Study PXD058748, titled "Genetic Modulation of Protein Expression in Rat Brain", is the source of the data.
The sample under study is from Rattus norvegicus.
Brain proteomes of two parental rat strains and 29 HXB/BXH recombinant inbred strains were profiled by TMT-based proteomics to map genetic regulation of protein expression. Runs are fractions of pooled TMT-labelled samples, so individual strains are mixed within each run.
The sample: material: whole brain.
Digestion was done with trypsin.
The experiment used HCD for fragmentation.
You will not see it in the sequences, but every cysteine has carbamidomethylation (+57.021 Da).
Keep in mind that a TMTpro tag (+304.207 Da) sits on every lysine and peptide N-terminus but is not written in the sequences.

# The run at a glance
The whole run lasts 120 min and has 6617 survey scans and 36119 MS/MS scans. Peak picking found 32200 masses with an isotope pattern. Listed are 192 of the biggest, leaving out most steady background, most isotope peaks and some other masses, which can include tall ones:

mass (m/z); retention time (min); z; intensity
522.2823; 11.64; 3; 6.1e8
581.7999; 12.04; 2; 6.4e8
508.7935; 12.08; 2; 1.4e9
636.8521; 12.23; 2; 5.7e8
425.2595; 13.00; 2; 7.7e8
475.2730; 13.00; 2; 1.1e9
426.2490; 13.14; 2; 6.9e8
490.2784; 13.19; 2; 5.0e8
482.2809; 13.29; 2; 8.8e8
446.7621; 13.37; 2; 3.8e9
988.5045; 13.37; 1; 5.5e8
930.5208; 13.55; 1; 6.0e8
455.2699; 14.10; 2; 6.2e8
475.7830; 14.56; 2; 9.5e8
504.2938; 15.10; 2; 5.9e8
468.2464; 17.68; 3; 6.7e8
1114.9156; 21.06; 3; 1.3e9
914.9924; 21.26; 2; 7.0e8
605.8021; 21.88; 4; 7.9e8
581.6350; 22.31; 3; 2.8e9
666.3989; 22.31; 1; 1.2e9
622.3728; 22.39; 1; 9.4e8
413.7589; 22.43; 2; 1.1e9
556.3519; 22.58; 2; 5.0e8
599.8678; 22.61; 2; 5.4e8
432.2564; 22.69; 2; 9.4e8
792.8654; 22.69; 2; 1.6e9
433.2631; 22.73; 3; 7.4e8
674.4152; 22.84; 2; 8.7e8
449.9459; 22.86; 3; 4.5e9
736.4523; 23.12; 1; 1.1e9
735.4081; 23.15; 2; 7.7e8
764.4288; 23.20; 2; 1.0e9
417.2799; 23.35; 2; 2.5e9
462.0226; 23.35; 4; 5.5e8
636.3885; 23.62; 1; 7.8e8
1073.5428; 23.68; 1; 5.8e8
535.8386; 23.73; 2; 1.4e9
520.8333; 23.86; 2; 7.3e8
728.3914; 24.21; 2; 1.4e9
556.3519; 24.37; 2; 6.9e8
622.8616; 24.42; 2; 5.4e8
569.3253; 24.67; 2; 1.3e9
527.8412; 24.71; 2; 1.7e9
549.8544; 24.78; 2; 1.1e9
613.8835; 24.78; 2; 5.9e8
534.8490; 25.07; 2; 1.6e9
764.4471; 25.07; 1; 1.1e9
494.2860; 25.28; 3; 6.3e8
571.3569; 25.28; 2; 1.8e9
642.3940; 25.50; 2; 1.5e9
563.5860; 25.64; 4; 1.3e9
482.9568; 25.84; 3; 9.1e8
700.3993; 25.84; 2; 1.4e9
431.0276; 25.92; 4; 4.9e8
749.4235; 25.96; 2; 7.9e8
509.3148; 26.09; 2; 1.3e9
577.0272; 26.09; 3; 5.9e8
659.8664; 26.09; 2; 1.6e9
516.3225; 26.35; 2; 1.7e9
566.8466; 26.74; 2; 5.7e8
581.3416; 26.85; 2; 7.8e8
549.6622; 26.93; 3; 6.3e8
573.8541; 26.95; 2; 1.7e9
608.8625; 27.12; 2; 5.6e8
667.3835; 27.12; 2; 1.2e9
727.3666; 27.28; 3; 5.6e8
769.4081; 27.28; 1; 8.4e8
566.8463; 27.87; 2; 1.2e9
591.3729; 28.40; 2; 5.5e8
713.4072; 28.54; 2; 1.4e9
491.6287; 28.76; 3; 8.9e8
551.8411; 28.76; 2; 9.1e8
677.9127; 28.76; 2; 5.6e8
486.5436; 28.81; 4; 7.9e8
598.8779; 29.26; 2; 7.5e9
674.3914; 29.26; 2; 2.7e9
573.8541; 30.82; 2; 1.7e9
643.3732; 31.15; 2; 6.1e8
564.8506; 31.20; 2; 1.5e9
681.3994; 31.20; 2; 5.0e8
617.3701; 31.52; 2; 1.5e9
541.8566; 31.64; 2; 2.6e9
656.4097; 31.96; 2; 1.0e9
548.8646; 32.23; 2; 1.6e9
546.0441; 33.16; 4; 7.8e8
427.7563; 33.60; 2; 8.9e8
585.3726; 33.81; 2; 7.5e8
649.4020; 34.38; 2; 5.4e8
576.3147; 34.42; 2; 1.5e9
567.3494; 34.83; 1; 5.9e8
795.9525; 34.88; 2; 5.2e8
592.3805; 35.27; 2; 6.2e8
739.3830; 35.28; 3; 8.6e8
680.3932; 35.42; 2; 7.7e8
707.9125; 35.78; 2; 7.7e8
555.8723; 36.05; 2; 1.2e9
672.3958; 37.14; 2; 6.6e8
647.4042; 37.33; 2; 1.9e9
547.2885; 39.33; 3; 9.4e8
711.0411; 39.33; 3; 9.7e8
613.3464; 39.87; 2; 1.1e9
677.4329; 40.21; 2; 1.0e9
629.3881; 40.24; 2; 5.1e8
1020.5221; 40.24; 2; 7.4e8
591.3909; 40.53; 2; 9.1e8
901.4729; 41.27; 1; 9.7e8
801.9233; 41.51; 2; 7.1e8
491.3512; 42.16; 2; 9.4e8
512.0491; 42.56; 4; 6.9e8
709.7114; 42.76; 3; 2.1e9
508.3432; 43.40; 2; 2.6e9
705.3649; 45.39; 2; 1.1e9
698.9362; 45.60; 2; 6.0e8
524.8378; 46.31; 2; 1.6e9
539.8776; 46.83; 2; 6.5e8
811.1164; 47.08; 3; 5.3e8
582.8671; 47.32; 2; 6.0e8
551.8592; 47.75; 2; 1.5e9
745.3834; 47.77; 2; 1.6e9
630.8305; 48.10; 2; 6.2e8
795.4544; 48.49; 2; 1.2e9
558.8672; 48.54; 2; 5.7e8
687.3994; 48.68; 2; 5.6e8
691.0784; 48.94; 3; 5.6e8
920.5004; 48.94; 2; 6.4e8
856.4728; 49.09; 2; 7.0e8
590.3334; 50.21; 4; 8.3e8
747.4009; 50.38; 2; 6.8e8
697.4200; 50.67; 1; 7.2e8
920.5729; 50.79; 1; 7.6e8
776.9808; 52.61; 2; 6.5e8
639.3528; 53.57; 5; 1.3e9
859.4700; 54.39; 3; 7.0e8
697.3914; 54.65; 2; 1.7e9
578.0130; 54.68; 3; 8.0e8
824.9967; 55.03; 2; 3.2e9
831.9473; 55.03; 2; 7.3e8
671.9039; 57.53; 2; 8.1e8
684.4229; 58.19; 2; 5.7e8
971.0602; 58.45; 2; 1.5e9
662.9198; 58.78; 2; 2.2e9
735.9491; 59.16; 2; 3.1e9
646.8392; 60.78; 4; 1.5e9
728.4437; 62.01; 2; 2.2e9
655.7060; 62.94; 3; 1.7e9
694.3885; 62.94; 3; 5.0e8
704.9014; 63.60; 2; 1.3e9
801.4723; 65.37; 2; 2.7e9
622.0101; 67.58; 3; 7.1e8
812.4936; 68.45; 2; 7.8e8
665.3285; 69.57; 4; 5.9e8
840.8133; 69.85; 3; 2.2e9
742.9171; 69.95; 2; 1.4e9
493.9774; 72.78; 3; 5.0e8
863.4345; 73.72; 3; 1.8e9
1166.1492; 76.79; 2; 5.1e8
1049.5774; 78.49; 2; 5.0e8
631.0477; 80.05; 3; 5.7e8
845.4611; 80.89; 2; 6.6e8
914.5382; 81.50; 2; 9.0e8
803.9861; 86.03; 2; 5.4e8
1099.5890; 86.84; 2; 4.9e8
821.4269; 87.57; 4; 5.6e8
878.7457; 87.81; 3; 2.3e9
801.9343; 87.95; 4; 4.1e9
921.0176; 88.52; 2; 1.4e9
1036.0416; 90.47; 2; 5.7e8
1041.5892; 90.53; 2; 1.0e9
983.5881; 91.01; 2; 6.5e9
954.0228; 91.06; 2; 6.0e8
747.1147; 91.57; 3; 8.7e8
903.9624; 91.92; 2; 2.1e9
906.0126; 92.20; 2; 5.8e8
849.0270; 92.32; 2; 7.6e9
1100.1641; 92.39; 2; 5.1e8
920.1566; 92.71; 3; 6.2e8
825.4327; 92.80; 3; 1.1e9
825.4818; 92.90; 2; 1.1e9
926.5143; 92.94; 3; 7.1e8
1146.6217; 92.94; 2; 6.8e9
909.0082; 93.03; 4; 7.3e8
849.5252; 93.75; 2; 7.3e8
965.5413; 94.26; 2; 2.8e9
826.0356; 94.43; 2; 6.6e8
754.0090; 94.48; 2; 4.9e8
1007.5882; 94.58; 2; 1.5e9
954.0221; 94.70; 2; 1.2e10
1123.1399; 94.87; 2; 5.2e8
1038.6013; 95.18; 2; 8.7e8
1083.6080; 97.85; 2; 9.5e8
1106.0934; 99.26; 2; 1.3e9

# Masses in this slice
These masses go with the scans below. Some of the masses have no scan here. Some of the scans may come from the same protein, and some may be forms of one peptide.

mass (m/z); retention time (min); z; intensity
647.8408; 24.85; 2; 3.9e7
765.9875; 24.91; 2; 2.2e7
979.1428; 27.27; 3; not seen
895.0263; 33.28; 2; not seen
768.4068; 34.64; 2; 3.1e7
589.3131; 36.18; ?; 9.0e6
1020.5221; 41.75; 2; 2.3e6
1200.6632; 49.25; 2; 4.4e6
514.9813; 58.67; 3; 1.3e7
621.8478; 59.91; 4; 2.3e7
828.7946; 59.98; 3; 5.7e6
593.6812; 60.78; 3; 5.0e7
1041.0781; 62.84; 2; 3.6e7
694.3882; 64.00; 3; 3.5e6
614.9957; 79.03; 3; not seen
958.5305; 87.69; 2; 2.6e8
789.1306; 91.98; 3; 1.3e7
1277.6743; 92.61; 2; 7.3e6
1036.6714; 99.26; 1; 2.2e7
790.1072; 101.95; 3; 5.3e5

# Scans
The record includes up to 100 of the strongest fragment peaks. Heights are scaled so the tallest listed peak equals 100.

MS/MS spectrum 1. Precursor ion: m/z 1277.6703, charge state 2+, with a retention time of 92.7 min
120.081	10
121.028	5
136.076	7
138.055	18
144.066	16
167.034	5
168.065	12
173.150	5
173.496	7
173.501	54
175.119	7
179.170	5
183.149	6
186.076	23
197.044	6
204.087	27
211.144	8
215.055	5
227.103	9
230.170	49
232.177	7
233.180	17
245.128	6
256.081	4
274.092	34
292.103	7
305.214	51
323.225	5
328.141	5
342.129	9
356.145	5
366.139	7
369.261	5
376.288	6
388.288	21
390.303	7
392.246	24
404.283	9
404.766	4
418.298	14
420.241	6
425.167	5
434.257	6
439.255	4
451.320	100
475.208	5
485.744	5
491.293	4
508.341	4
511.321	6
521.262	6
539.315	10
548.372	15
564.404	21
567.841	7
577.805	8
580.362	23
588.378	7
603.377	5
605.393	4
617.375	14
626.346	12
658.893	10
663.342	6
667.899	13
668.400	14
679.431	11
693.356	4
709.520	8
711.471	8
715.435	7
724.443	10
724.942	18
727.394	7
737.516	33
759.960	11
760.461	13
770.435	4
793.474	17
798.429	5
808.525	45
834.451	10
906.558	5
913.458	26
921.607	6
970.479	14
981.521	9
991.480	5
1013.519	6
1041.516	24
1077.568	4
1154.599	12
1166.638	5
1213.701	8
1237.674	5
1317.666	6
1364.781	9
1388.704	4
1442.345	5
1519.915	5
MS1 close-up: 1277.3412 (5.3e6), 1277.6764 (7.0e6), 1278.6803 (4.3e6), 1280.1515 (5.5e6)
Labelled peaks: 120.081 imm(F) | 136.076 imm(Y) | 305.214 cleaved tag | 392.246 b1 | 451.320 y1 | 511.321 a2 | 539.315 b2 | 580.362 y2 | 626.346 b3 | 679.431 y3 | 727.394 b4 | 770.435 a5 | 793.474 y4 | 798.429 b5 | 906.558 y5 | 913.458 b6 | 970.479 b7 | 1013.519 a8 | 1041.516 b8 | 1154.599 b9 | 1166.638 y7 | 1237.674 y8 | 1317.666 b10 | 1388.704 b11
Proposed peptides:
1) SFSTADGAIYAMEINVEK - 99%
Protein: Paralemmin A kinase anchor protein (Pakap, A0A8I6A5A3)

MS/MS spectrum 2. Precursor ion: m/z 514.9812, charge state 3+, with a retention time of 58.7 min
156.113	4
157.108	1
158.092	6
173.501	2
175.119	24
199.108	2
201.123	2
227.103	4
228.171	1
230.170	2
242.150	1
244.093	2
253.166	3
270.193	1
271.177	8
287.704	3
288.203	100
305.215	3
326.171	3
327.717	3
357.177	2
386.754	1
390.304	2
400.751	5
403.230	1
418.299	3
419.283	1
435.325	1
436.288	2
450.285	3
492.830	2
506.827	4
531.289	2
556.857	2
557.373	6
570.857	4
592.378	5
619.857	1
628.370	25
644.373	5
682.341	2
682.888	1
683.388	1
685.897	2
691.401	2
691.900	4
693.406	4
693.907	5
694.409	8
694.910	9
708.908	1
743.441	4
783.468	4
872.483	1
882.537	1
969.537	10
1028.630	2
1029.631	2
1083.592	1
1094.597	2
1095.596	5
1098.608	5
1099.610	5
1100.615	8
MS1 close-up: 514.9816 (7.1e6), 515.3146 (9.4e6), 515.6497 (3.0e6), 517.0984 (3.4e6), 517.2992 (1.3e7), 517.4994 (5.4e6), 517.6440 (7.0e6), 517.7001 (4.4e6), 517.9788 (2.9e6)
Labelled peaks: 157.108 y1-H2O | 158.092 y1-NH3 | 175.119 y1 | 199.108 int PE-CO | 227.103 int PE | 242.150 int LQ | 244.093 int QD | 270.193 y2-H2O | 271.177 y2-NH3 | 287.704 b2++ | 288.203 y2 | 305.215 cleaved tag | 326.171 int PEV | 327.717 b3-NH3++ | 357.177 int LQD | 390.304 a1 | 400.751 b4++ | 403.230 y3 | 418.299 b1 | 450.285 b5++ | 506.827 b6++ | 531.289 y4 | 557.373 b2-NH3 | 570.857 b7++ | 619.857 b8-NH3++ | 628.370 b8++ | 644.373 y5 | 682.341 int PEVLQD | 743.441 y6 | 783.468 b4-NH3 | 872.483 y7 | 882.537 b5-NH3 | 969.537 y8
Proposed peptides:
1) LRPEVLQDLR - 99%
Protein: Hippocalcin-like protein 1 (Hpcal1, P62749)

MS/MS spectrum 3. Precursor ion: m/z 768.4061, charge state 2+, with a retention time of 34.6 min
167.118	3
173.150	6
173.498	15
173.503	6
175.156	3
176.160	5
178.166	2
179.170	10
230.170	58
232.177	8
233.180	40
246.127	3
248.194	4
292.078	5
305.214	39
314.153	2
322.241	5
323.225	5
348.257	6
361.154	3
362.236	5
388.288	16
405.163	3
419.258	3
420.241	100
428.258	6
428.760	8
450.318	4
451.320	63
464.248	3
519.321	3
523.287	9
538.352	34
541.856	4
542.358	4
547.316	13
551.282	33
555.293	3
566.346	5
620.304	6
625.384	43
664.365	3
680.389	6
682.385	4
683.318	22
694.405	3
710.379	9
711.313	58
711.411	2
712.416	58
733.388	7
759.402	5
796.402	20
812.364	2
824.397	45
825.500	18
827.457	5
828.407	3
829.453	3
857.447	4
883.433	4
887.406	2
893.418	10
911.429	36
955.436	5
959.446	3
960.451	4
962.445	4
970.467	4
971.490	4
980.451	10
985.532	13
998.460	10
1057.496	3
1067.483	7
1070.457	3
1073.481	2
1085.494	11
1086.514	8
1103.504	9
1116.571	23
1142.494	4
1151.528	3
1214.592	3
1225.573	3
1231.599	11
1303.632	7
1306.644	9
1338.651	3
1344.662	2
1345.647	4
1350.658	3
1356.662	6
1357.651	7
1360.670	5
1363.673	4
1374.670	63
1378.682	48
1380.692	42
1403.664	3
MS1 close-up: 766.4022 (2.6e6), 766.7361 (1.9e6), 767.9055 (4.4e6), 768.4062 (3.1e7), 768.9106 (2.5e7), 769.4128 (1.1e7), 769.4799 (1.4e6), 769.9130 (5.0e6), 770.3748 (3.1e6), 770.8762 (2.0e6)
Labelled peaks: 292.078 int MC | 305.214 cleaved tag | 361.154 int CLS | 405.163 int MCL | 420.241 b1 | 451.320 y1 | 523.287 a2 | 538.352 y2 | 551.282 b2 | 625.384 y3 | 683.318 a3 | 694.405 y4-H2O | 711.313 b3 | 712.416 y4 | 759.402 precursor-H2O++ | 796.402 a4 | 824.397 b4 | 825.500 y5 | 883.433 a5 | 893.418 b5-H2O | 911.429 b5 | 970.467 a6 | 980.451 b6-H2O | 985.532 y6 | 998.460 b6 | 1057.496 a7 | 1067.483 b7-H2O | 1085.494 b7 | 1116.571 y7
Proposed peptides:
1) DMCLSSSK - 99%
Protein: Synaptic vesicle glycoprotein 2B (Sv2b, Q63564)
Apparently also in the isolation window: GGQYFNDK (2+, m/z 768.92): 419.258 b2 | 547.316 b3 | 566.346 y2 | 680.389 y3 | 710.379 b4 | 827.457 y4 | 857.447 b5 | 971.490 b6 | 1086.514 b7

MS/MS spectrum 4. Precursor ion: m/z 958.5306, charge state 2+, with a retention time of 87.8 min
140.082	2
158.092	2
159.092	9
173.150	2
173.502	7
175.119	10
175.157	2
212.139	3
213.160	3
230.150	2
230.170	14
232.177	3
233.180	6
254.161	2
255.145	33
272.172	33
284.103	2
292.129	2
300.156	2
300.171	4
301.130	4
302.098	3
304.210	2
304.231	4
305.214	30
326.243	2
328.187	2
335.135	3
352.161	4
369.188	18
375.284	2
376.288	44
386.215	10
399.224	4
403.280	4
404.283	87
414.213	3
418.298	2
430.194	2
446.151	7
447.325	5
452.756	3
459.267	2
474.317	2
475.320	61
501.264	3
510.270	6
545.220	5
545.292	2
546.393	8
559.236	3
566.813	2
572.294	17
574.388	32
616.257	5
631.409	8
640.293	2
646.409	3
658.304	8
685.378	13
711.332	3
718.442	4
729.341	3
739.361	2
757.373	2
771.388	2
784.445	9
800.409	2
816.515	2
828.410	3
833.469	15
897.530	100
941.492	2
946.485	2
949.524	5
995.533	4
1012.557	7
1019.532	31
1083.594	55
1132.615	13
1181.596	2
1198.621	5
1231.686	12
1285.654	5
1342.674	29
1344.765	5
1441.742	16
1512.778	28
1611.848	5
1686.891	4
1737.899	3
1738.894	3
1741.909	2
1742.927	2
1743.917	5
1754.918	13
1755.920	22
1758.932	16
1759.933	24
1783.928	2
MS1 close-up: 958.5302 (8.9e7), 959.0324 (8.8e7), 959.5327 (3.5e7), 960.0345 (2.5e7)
Labelled peaks: 158.092 y1-NH3 | 159.092 imm(W) | 175.119 y1 | 213.160 int LV | 254.161 y2-H2O | 255.145 y2-NH3 | 272.172 y2 | 300.156 int ADL | 300.171 int IW | 301.130 int WN | 302.098 int DAD | 305.214 cleaved tag | 326.243 int LVI | 328.187 int DLV | 369.188 y3-NH3 | 376.288 a1 | 386.215 y3 | 399.224 int ADLV | 404.283 b1 | 414.213 int IWN | 447.325 a2 | 475.320 b2 | 546.393 a3 | 572.294 y4 | 574.388 b3 | 631.409 b4 | 685.378 y5 | 718.442 b5 | 784.445 y6 | 833.469 b6 | 897.530 y7 | 949.524 precursor-H2O++ | 995.533 y8-NH3 | 1012.557 y8 | 1019.532 b8 | 1083.594 y9 | 1132.615 b9 | 1181.596 y10-NH3 | 1198.621 y10 | 1231.686 b10 | 1285.654 y11 | 1342.674 y12 | 1344.765 b11 | 1441.742 y13 | 1512.778 y14
Proposed peptides:
1) VAVGSDADLVIWNPR - 99%
Protein: Dihydropyrimidinase-related protein 4 (Dpysl4, Q62951)

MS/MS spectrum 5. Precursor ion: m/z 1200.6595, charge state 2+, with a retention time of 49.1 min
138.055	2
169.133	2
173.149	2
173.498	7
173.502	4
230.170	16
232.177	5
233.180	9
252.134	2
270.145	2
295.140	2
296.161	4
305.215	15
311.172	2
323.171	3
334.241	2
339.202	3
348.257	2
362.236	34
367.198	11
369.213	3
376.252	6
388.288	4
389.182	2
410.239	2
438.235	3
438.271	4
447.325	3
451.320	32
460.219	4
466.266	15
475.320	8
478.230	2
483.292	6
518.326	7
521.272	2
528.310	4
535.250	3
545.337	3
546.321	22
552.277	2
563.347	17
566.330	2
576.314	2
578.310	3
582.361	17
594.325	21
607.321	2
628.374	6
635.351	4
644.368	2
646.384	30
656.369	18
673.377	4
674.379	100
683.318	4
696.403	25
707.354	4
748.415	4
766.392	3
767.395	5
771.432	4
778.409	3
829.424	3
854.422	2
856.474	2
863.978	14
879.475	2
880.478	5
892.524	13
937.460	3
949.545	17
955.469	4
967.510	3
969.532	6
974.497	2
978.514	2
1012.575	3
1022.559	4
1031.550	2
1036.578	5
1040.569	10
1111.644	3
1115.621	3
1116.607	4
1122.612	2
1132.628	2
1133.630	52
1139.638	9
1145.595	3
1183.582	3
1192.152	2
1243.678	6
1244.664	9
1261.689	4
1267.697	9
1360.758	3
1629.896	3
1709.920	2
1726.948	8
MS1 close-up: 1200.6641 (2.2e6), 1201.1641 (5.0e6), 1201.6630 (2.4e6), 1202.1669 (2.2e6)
Labelled peaks: 252.134 int PTA-H2O | 270.145 int PTA | 296.161 int PPT | 305.215 cleaved tag | 311.172 int PVN | 323.171 int QPP | 334.241 a1 | 362.236 b1 | 367.198 int PPTA | 369.213 int PTAV | 438.235 int PSGPV | 451.320 y1 | 466.266 int PPTAV | 518.326 a3 | 528.310 b3-H2O | 546.321 b3 | 552.277 int PSGPVN | 582.361 y2 | 594.325 int PPTAVQ | 646.384 a4 | 656.369 b4-H2O | 674.379 b4 | 696.403 y3 | 771.432 b5 | 863.978 y14++ | 892.524 y5 | 949.545 y6 | 969.532 b7 | 1012.575 a8 | 1022.559 b8-H2O | 1036.578 y7 | 1040.569 b8 | 1111.644 a9 | 1115.621 y8-H2O | 1116.607 y8-NH3 | 1122.612 b9-NH3 | 1133.630 y8 | 1139.638 b9 | 1192.152 precursor-NH3++ | 1243.678 y9-H2O | 1244.664 y9-NH3 | 1261.689 y9 | 1267.697 b10 | 1360.758 y10 | 1629.896 y13 | 1709.920 y14-NH3 | 1726.948 y14
Proposed peptides:
1) GPSQPPTAVQPSGPVNMK - 99%
Protein: Paralemmin A kinase anchor protein (Pakap, A0A8I6A5A3)

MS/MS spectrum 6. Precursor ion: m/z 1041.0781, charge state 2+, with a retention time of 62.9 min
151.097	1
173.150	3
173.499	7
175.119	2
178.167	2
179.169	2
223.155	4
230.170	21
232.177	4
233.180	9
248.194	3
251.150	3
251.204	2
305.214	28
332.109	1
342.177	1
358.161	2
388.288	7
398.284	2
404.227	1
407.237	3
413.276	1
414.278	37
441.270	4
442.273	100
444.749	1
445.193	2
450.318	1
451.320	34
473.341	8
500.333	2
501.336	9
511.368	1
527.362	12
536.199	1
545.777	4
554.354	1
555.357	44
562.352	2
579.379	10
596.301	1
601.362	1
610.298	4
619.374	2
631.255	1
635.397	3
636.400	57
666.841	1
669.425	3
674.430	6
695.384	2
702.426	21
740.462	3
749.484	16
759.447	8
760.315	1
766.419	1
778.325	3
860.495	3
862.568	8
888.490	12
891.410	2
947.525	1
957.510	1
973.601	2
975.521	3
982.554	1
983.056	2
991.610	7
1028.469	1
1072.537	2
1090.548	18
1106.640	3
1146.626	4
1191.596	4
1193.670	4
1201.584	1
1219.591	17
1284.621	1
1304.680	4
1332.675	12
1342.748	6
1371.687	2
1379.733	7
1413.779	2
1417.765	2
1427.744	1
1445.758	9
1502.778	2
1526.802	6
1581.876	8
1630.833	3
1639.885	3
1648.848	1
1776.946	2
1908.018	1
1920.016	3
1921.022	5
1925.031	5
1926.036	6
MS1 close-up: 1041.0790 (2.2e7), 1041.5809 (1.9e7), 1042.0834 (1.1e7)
Labelled peaks: 305.214 cleaved tag | 332.109 int ESD | 358.161 int DEL | 414.278 a1 | 442.273 b1 | 445.193 int SDEL | 451.320 y1 | 527.362 a2 | 545.777 b7++ | 555.357 b2 | 562.352 y2-NH3 | 579.379 y2 | 610.298 b8++ | 619.374 y3-NH3 | 636.400 y3 | 666.841 b9++ | 674.430 a3 | 702.426 b3 | 749.484 y4 | 759.447 b4 | 860.495 a5 | 862.568 y5 | 888.490 b5 | 947.525 a6 | 957.510 b6-H2O | 973.601 y6-H2O | 975.521 b6 | 991.610 y6 | 1072.537 b7-H2O | 1090.548 b7 | 1106.640 y7 | 1191.596 a8 | 1193.670 y8 | 1201.584 b8-H2O | 1219.591 b8 | 1304.680 a9 | 1332.675 b9 | 1379.733 y10 | 1417.765 a10 | 1427.744 b10-H2O | 1445.758 b10 | 1502.778 b11 | 1526.802 y11 | 1630.833 b12 | 1639.885 y12
Proposed peptides:
1) HIFGESDELIGQK - 99%
Protein: Triosephosphate isomerase (Tpi1, P48500)

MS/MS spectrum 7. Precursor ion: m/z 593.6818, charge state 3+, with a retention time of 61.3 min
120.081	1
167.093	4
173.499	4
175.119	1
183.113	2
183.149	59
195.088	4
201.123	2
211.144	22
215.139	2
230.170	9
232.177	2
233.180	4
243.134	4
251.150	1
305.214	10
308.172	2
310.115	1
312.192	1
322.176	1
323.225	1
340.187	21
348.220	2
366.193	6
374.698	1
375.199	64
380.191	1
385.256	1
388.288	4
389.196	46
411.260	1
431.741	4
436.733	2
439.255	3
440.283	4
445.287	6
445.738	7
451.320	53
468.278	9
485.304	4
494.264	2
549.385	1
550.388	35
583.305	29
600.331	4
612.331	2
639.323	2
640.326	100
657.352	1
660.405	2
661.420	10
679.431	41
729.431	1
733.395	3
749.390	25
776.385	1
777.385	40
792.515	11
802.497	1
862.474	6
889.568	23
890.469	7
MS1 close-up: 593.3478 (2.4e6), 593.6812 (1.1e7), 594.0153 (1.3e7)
Labelled peaks: 167.093 int GH-CO | 183.149 int LP-CO | 195.088 int GH | 211.144 int LP | 215.139 int IE-CO | 243.134 int IE | 251.150 int HL | 305.214 cleaved tag | 308.172 int GHL | 310.115 int DGH | 322.176 int PIE-H2O | 340.187 int PIE | 380.191 b4-H2O++ | 389.196 b4++ | 436.733 b5-H2O++ | 439.255 int PIEV | 440.283 a1 | 445.287 y5++ | 445.738 b5++ | 451.320 y1 | 468.278 b1 | 494.264 b6++ | 550.388 y2 | 583.305 b2 | 612.331 a3 | 640.326 b3 | 661.420 y3-H2O | 679.431 y3 | 749.390 a4 | 777.385 b4 | 792.515 y4 | 862.474 a5 | 889.568 y5 | 890.469 b5
Proposed peptides:
1) YDGHLPIEVK - 99%
Protein: Nicotinamide phosphoribosyltransferase (Nampt, Q80Z29)

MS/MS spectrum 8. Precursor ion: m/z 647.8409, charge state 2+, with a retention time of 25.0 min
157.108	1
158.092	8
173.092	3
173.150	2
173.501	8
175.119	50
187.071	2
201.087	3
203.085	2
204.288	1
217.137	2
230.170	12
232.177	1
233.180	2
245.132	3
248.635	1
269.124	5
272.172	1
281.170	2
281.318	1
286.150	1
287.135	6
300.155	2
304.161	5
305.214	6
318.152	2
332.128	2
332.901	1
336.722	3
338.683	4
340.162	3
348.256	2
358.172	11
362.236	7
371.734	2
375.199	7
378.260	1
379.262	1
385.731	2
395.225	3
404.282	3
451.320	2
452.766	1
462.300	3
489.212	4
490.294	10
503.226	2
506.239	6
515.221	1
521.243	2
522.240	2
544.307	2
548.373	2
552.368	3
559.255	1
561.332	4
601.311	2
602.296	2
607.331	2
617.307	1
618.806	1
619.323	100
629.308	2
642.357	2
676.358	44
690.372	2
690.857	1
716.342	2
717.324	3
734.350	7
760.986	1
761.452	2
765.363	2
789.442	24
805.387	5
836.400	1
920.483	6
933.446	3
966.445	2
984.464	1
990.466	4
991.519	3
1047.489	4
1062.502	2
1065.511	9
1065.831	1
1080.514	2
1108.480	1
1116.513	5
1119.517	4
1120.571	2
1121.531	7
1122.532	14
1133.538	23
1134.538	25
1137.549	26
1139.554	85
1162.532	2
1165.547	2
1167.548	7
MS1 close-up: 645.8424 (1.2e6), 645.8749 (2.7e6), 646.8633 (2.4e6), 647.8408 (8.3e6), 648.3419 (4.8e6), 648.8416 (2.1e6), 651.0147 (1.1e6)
Labelled peaks: 157.108 y1-H2O | 158.092 y1-NH3 | 173.092 int AE-CO | 175.119 y1 | 187.071 int AD | 201.087 int AE | 203.085 int MA | 217.137 int LM-CO | 245.132 int LM | 286.150 y2-H2O | 287.135 y2-NH3 | 300.155 int ADL | 304.161 y2 | 305.214 cleaved tag | 332.128 int MAE | 358.172 y3-NH3 | 362.236 b1 | 375.199 y3 | 462.300 a2 | 489.212 y4-NH3 | 490.294 b2 | 506.239 y4 | 544.307 b3-NH3 | 561.332 b3 | 601.311 y5-H2O | 602.296 y5-NH3 | 619.323 y5 | 676.358 b4 | 716.342 y6-H2O | 717.324 y6-NH3 | 734.350 y6 | 761.452 a5 | 789.442 b5 | 805.387 y7 | 920.483 b6 | 933.446 y8 | 991.519 b7 | 1120.571 b8
Proposed peptides:
1) GQADLMAER - 99%
Protein: Synaptic vesicle glycoprotein 2B (Sv2b, Q63564)

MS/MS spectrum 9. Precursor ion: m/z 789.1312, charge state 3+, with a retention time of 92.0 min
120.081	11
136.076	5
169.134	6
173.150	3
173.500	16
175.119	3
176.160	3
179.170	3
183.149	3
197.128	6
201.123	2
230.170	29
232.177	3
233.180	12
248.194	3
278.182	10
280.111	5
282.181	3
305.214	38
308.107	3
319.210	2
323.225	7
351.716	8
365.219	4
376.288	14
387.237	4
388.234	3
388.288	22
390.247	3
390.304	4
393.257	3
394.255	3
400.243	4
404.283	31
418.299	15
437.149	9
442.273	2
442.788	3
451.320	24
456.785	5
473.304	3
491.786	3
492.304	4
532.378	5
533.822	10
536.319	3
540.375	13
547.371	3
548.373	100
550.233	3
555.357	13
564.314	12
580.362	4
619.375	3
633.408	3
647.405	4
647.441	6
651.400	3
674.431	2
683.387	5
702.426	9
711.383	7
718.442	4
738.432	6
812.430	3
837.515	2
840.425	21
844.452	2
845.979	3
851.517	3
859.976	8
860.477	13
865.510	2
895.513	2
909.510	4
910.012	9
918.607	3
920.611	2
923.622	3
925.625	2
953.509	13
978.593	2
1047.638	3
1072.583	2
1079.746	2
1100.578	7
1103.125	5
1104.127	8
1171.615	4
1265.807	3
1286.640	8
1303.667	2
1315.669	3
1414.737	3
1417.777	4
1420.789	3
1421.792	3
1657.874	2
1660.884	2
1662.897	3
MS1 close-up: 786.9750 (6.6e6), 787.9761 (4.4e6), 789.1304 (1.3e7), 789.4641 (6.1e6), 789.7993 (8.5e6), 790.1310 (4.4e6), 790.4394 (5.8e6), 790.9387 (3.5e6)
Labelled peaks: 120.081 imm(F) | 169.134 int VP-CO | 197.128 int VP | 280.111 int CF-CO | 305.214 cleaved tag | 308.107 int CF | 376.288 a1 | 404.283 b1 | 437.149 int CFE | 451.320 y1 | 532.378 int KV | 536.319 a2 | 540.375 y4++ | 548.373 y2 | 550.233 int CFEL | 564.314 b2 | 619.375 int ADK | 633.408 y6++ | 647.405 int DKV | 647.441 y3 | 683.387 a3 | 711.383 b3 | 718.442 int ADKV | 812.430 a4 | 840.425 b4 | 859.976 b9++ | 860.477 b9++ iso1 | 909.510 b10++ | 953.509 b5 | 1072.583 a6 | 1079.746 y4 | 1100.578 b6 | 1171.615 b7 | 1265.807 y6 | 1286.640 b8
Proposed peptides:
1) VCFELFADKVPK - 99%
Protein: Peptidyl-prolyl cis-trans isomerase A (Ppia, P10111)

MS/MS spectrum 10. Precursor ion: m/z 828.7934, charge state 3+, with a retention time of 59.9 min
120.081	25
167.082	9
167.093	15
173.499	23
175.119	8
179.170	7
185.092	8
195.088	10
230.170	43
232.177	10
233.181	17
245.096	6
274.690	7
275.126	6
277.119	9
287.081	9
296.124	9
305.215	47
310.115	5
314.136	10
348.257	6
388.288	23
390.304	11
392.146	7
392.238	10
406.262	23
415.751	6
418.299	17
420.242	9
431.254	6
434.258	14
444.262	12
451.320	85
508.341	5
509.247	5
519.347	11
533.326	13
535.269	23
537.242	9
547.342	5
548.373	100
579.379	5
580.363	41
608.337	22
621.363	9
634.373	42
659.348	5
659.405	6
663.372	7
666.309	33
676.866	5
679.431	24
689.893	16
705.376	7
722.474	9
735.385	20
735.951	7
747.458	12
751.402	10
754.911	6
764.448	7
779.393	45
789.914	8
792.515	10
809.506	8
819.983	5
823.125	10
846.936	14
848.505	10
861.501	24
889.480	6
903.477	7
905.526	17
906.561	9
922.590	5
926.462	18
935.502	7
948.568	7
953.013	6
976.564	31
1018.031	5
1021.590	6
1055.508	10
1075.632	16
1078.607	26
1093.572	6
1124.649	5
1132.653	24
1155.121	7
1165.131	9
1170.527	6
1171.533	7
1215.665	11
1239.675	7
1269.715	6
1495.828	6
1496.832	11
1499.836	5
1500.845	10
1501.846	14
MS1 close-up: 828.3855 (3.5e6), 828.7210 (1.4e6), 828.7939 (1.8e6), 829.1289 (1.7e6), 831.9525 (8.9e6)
Labelled peaks: 305.215 cleaved tag | 310.115 int HGD | 406.262 b1 | 451.320 y1 | 519.347 b2 | 580.363 y2 | 608.337 y8++ | 634.373 b3 | 676.866 y9++ | 679.431 y3 | 705.376 y10++ | 747.458 b4 | 754.911 y11++ | 789.914 b13++ | 792.515 y4 | 823.125 precursor-NH3+++ | 846.936 b14++ | 848.505 b5 | 903.477 b15++ | 905.526 b6 | 906.561 y5 | 948.568 a7 | 953.013 b16++ | 976.564 b7 | 1021.590 y6 | 1075.632 b8 | 1078.607 y7 | 1132.653 b9 | 1215.665 y8 | 1269.715 b10
Proposed peptides:
1) TLDLTGAVGHHGDNLVEK - 99%
Protein: Sec1 family domain containing 2 (Scfd2, Q5U2R9)

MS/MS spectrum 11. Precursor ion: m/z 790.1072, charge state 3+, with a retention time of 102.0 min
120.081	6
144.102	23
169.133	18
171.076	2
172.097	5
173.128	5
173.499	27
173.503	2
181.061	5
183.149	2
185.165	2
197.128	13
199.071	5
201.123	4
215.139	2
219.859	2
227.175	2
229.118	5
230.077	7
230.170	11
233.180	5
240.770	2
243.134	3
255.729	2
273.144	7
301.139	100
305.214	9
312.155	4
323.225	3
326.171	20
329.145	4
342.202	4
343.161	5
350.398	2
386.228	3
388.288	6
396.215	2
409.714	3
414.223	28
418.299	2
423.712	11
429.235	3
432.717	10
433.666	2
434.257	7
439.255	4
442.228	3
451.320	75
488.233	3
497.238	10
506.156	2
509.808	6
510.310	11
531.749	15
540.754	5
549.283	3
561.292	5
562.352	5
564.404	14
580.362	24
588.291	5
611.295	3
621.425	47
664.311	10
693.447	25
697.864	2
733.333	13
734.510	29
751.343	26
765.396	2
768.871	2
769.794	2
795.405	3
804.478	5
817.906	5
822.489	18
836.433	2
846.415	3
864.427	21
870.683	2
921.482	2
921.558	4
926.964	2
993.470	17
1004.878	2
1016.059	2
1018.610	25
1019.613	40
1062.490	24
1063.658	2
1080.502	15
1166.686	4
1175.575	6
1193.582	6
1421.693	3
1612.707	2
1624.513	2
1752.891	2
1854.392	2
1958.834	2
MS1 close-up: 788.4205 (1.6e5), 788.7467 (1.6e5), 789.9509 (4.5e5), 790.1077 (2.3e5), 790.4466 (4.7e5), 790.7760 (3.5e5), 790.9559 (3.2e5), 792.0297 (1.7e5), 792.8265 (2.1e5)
Labelled peaks: 305.214 cleaved tag | 329.145 int DNV | 342.202 int LLD | 343.161 int LDN | 429.235 int SLLD | 434.257 b1 | 442.228 int LDNV | 451.320 y1 | 549.283 b2 | 564.404 y2 | 621.425 y3 | 664.311 b3 | 733.333 b4-H2O | 734.510 y4 | 751.343 b4 | 836.433 a5 | 846.415 b5-H2O | 864.427 b5 | 993.470 b6 | 1062.490 b7-H2O | 1080.502 b7 | 1175.575 b8-H2O | 1193.582 b8 | 1421.693 b10
Proposed peptides:
1) EDDSLESLLDNVIGLK - 99%
Protein: Vir like m6A methyltransferase associated (Virma, D3ZKC9)

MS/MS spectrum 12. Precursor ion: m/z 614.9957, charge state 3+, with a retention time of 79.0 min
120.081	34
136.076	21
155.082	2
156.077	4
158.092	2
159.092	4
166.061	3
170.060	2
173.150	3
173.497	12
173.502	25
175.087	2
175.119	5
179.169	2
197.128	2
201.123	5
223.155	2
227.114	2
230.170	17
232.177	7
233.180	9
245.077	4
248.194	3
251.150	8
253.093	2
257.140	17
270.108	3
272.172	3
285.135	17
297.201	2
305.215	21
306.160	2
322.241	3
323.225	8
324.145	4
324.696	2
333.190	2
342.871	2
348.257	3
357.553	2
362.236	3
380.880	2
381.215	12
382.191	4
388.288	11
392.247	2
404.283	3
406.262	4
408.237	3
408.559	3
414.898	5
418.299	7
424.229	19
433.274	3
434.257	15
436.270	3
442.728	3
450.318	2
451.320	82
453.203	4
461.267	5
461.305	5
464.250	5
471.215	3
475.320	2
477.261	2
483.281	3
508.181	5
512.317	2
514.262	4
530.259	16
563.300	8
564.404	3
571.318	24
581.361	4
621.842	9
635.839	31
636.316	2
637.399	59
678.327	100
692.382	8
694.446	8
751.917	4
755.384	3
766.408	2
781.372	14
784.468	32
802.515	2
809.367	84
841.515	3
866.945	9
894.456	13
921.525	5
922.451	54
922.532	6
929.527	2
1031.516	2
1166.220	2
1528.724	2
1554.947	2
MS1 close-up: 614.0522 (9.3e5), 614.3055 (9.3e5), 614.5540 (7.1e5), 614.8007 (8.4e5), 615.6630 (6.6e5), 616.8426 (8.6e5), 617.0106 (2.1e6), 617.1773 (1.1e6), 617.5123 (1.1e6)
Labelled peaks: 120.081 imm(F) | 159.092 imm(W) | 223.155 int IH-CO | 245.077 int ED | 251.150 int IH | 257.140 int HF-CO | 285.135 int HF | 305.215 cleaved tag | 382.191 int MIH | 406.262 a1 | 434.257 b1 | 451.320 y1 | 461.267 y4++ | 471.215 int HFW | 530.259 b6++ | 563.300 b2 | 637.399 y2 | 678.327 b3 | 781.372 a4 | 784.468 y3 | 809.367 b4 | 894.456 a5 | 921.525 y4 | 922.451 b5
Proposed peptides:
1) EEDMIHFWK - 99%
Protein: NMDA receptor synaptonuclear signaling and neuronal migration factor (Nsmf, Q9EPI6)

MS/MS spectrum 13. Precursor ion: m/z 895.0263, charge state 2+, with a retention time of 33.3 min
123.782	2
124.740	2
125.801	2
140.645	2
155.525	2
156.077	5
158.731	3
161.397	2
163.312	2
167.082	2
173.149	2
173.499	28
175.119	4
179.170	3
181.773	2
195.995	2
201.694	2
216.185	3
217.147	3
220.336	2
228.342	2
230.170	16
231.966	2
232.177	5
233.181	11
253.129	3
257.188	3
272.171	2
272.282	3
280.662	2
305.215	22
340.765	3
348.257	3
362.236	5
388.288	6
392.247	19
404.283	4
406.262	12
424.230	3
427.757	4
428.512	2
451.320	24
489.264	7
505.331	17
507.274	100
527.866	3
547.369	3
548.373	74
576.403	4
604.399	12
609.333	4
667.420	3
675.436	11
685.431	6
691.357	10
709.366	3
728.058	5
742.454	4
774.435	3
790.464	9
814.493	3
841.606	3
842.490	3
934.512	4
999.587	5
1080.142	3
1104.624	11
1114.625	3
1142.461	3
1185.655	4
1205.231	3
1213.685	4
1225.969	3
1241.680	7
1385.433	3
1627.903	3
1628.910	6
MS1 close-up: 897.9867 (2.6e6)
Labelled peaks: 305.215 cleaved tag | 406.262 b1 | 451.320 y1 | 505.331 b2 | 548.373 y2 | 576.403 a3 | 604.399 b3 | 667.420 y3-H2O | 675.436 b4 | 685.431 y3 | 742.454 y4 | 790.464 b5 | 934.512 b7 | 999.587 y7 | 1104.624 b9 | 1114.625 y8 | 1185.655 y9 | 1213.685 a10 | 1241.680 b10
Proposed peptides:
1) TVVADGSLGHPK - 99%
Protein: Paralemmin A kinase anchor protein (Pakap, A0A8I6A5A3)

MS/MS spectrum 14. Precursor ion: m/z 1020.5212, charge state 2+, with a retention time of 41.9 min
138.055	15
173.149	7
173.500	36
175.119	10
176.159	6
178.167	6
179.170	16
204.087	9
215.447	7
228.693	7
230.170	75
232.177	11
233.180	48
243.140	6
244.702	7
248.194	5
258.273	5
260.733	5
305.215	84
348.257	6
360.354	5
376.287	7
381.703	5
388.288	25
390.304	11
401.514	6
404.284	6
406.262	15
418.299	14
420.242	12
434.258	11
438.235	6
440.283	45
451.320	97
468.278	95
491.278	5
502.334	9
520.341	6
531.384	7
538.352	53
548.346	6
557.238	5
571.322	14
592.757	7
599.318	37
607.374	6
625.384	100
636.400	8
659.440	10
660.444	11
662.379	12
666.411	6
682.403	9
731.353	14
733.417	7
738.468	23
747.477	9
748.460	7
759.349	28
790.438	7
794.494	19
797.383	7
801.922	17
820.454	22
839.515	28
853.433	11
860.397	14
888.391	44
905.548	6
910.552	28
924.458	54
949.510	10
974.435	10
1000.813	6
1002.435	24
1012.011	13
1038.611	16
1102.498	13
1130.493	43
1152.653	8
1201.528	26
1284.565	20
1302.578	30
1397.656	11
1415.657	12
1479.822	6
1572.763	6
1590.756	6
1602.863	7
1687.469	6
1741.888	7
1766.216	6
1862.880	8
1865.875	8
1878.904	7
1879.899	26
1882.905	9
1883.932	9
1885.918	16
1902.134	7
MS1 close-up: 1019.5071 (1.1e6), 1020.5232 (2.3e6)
Labelled peaks: 305.215 cleaved tag | 440.283 a1 | 451.320 y1 | 468.278 b1 | 520.341 y2-H2O | 538.352 y2 | 571.322 a2 | 599.318 b2 | 607.374 y3-H2O | 625.384 y3 | 731.353 a3 | 738.468 y4 | 759.349 b3 | 839.515 y5 | 860.397 a4 | 888.391 b4 | 910.552 y6 | 974.435 a5 | 1002.435 b5 | 1012.011 precursor-NH3++ | 1038.611 y7 | 1102.498 a6 | 1130.493 b6 | 1152.653 y8 | 1201.528 b7 | 1284.565 b8-H2O | 1302.578 b8 | 1397.656 b9-H2O | 1415.657 b9 | 1572.763 y11
Proposed peptides:
1) YMCENQATISSK - 99%
Protein: Albumin (Alb, P02770)

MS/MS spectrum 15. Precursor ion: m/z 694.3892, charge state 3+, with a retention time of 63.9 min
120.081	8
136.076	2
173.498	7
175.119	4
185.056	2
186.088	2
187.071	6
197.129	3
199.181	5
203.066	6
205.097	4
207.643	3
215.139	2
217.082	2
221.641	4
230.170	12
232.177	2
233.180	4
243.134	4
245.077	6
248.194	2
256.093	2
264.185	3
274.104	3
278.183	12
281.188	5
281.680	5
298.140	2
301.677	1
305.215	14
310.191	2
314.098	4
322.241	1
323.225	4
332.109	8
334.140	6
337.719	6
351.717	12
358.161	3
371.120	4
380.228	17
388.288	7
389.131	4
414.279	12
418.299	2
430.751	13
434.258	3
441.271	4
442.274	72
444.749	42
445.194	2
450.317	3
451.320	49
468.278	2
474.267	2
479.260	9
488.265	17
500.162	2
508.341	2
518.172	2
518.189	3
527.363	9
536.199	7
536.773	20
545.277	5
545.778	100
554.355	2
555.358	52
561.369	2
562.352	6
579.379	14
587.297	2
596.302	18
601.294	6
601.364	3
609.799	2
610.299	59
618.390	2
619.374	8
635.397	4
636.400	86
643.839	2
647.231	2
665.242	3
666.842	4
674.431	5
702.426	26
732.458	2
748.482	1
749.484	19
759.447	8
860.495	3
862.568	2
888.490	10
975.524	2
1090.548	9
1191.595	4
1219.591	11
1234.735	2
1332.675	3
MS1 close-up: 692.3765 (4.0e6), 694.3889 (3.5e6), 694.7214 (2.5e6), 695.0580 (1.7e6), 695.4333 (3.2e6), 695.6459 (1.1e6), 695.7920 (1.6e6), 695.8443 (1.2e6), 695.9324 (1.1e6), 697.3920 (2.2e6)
The same neutral mass as scan 6, in a different charge state. Shared peaks include scan 6's b8++, b9, b9++, y1, y2, y3, y4 and y5.
Labelled peaks: 120.081 imm(F) | 185.056 int SD-H2O | 186.088 int GQ | 187.071 int GE | 203.066 int SD | 205.097 int FG | 215.139 int EL-CO | 217.082 int ES | 221.641 b1++ | 243.134 int EL | 245.077 int DE | 256.093 int GES-H2O | 274.104 int GES | 278.183 b2++ | 281.680 y2-NH3++ | 305.215 cleaved tag | 310.191 y3-NH3++ | 314.098 int ESD-H2O | 332.109 int ESD | 334.140 int FGE | 351.717 b3++ | 358.161 int DEL | 380.228 b4++ | 389.131 int GESD | 414.279 a1 | 442.274 b1 | 444.749 b5++ | 445.194 int SDEL | 451.320 y1 | 479.260 b6-H2O++ | 488.265 b6++ | 527.363 a2 | 536.773 b7-H2O++ | 545.778 b7++ | 555.358 b2 | 561.369 y2-H2O | 562.352 y2-NH3 | 579.379 y2 | 601.294 b8-H2O++ | 610.299 b8++ | 618.390 y3-H2O | 619.374 y3-NH3 | 636.400 y3 | 666.842 b9++ | 674.431 a3 | 702.426 b3 | 732.458 y4-NH3 | 749.484 y4 | 759.447 b4 | 860.495 a5 | 862.568 y5 | 888.490 b5 | 975.524 b6 | 1090.548 b7 | 1191.595 a8 | 1219.591 b8 | 1332.675 b9
Proposed peptides:
1) HIFGESDELIGQK - 99%
Protein: Triosephosphate isomerase (Tpi1, P48500)

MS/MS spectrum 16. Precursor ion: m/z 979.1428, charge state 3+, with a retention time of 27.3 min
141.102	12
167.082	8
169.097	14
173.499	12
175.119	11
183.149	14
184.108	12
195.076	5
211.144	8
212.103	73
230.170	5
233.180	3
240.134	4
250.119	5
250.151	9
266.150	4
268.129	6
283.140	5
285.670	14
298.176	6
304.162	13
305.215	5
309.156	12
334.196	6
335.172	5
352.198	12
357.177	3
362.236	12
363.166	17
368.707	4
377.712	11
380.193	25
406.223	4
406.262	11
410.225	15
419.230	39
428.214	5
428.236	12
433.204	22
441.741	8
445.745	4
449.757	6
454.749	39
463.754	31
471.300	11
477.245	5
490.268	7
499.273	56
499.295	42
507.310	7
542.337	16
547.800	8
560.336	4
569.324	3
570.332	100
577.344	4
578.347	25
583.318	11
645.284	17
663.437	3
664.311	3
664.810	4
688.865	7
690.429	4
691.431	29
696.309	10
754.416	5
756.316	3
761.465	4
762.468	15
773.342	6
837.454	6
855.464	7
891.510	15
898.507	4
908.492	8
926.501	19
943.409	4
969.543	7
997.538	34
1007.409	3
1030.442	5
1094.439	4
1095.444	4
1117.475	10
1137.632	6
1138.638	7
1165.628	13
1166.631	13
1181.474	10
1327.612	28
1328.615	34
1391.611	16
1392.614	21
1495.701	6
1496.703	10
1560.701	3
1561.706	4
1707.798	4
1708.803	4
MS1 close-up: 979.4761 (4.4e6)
Labelled peaks: 141.102 int AP-CO | 169.097 int AP | 175.119 y1 | 183.149 int PL-CO | 184.108 int PN-CO | 211.144 int PL | 212.103 int PN | 240.134 int AAP | 250.151 b2++ | 266.150 int PAP | 283.140 int APN | 285.670 b3++ | 298.176 int PLS | 304.162 y2 | 305.215 cleaved tag | 309.156 int PNP | 334.196 b4++ | 357.177 int APST | 362.236 b1 | 368.707 b5-H2O++ | 377.712 b5++ | 380.193 int PAPN | 419.230 b6-H2O++ | 428.214 int PSTAA | 428.236 b6++ | 433.204 y3 | 454.749 b7-H2O++ | 463.754 b7++ | 471.300 a2 | 477.245 int PAPNP | 490.268 b8-H2O++ | 499.273 b8++ | 499.295 b2 | 542.337 a3 | 547.800 b9++ | 570.332 b3 | 583.318 b10++ | 645.284 y5 | 664.311 y12-CH4SO++ | 664.810 y12-CH4SO++ iso1 | 688.865 b12++ | 696.309 y12++ | 754.416 b5 | 756.316 y6-NH3 | 773.342 y6 | 837.454 b6-H2O | 855.464 b6 | 898.507 a7 | 908.492 b7-H2O | 926.501 b7 | 943.409 y8-CH4SO | 969.543 a8 | 997.538 b8 | 1007.409 y8 | 1030.442 y9-CH4SO | 1094.439 y9 | 1095.444 y9 iso1 | 1117.475 y10-CH4SO | 1137.632 a10 | 1138.638 a10 iso1 | 1165.628 b10 | 1166.631 b10 iso1 | 1181.474 y10 | 1327.612 y12-CH4SO | 1328.615 y12-CH4SO iso1 | 1391.611 y12 | 1392.614 y12 iso1 | 1495.701 y14-CH4SO | 1496.703 y14-CH4SO iso1
Proposed peptides:
1) GHAPSTAAPAPNPAPLSSSM(+15.99)QPDEER - 99%
Protein: Transmembrane protein 163 (Tmem163, A9CMA6)

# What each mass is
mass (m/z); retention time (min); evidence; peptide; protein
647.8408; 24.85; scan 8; GQADLMAER; Sv2b
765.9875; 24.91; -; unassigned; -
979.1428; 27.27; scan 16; GHAPSTAAPAPNPAPLSSSM(+15.99)QPDEER; Tmem163
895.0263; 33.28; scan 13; TVVADGSLGHPK; Pakap
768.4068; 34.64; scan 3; DMCLSSSK; Sv2b
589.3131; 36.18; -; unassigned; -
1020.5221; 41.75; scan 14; YMCENQATISSK; Alb
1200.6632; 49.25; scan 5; GPSQPPTAVQPSGPVNMK; Pakap
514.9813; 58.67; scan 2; LRPEVLQDLR; Hpcal1
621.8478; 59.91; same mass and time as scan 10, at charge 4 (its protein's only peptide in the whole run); TLDLTGAVGHHGDNLVEK; Scfd2 (rests on one peptide)
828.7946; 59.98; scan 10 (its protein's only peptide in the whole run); TLDLTGAVGHHGDNLVEK; Scfd2 (rests on one peptide)
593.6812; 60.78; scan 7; YDGHLPIEVK; Nampt
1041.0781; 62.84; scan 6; HIFGESDELIGQK; Tpi1
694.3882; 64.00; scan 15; HIFGESDELIGQK; Tpi1
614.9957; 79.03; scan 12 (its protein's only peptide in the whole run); EEDMIHFWK; Nsmf (rests on one peptide)
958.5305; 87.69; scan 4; VAVGSDADLVIWNPR; Dpysl4
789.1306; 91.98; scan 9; VCFELFADKVPK; Ppia
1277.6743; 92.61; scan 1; SFSTADGAIYAMEINVEK; Pakap
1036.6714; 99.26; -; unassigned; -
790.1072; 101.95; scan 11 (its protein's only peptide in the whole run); EDDSLESLLDNVIGLK; Virma (rests on one peptide)

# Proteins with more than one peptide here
- Scans 1, 5 and 13: 3 peptides of Paralemmin A kinase anchor protein (Pakap, A0A8I6A5A3). These scans cover residues 127-144, 221-232 and 1094-1111 of its 1299 residues.
- Scans 3 and 8: 2 peptides of Synaptic vesicle glycoprotein 2B (Sv2b, Q63564). These scans cover residues 76-84 and 139-146 of its 683 residues.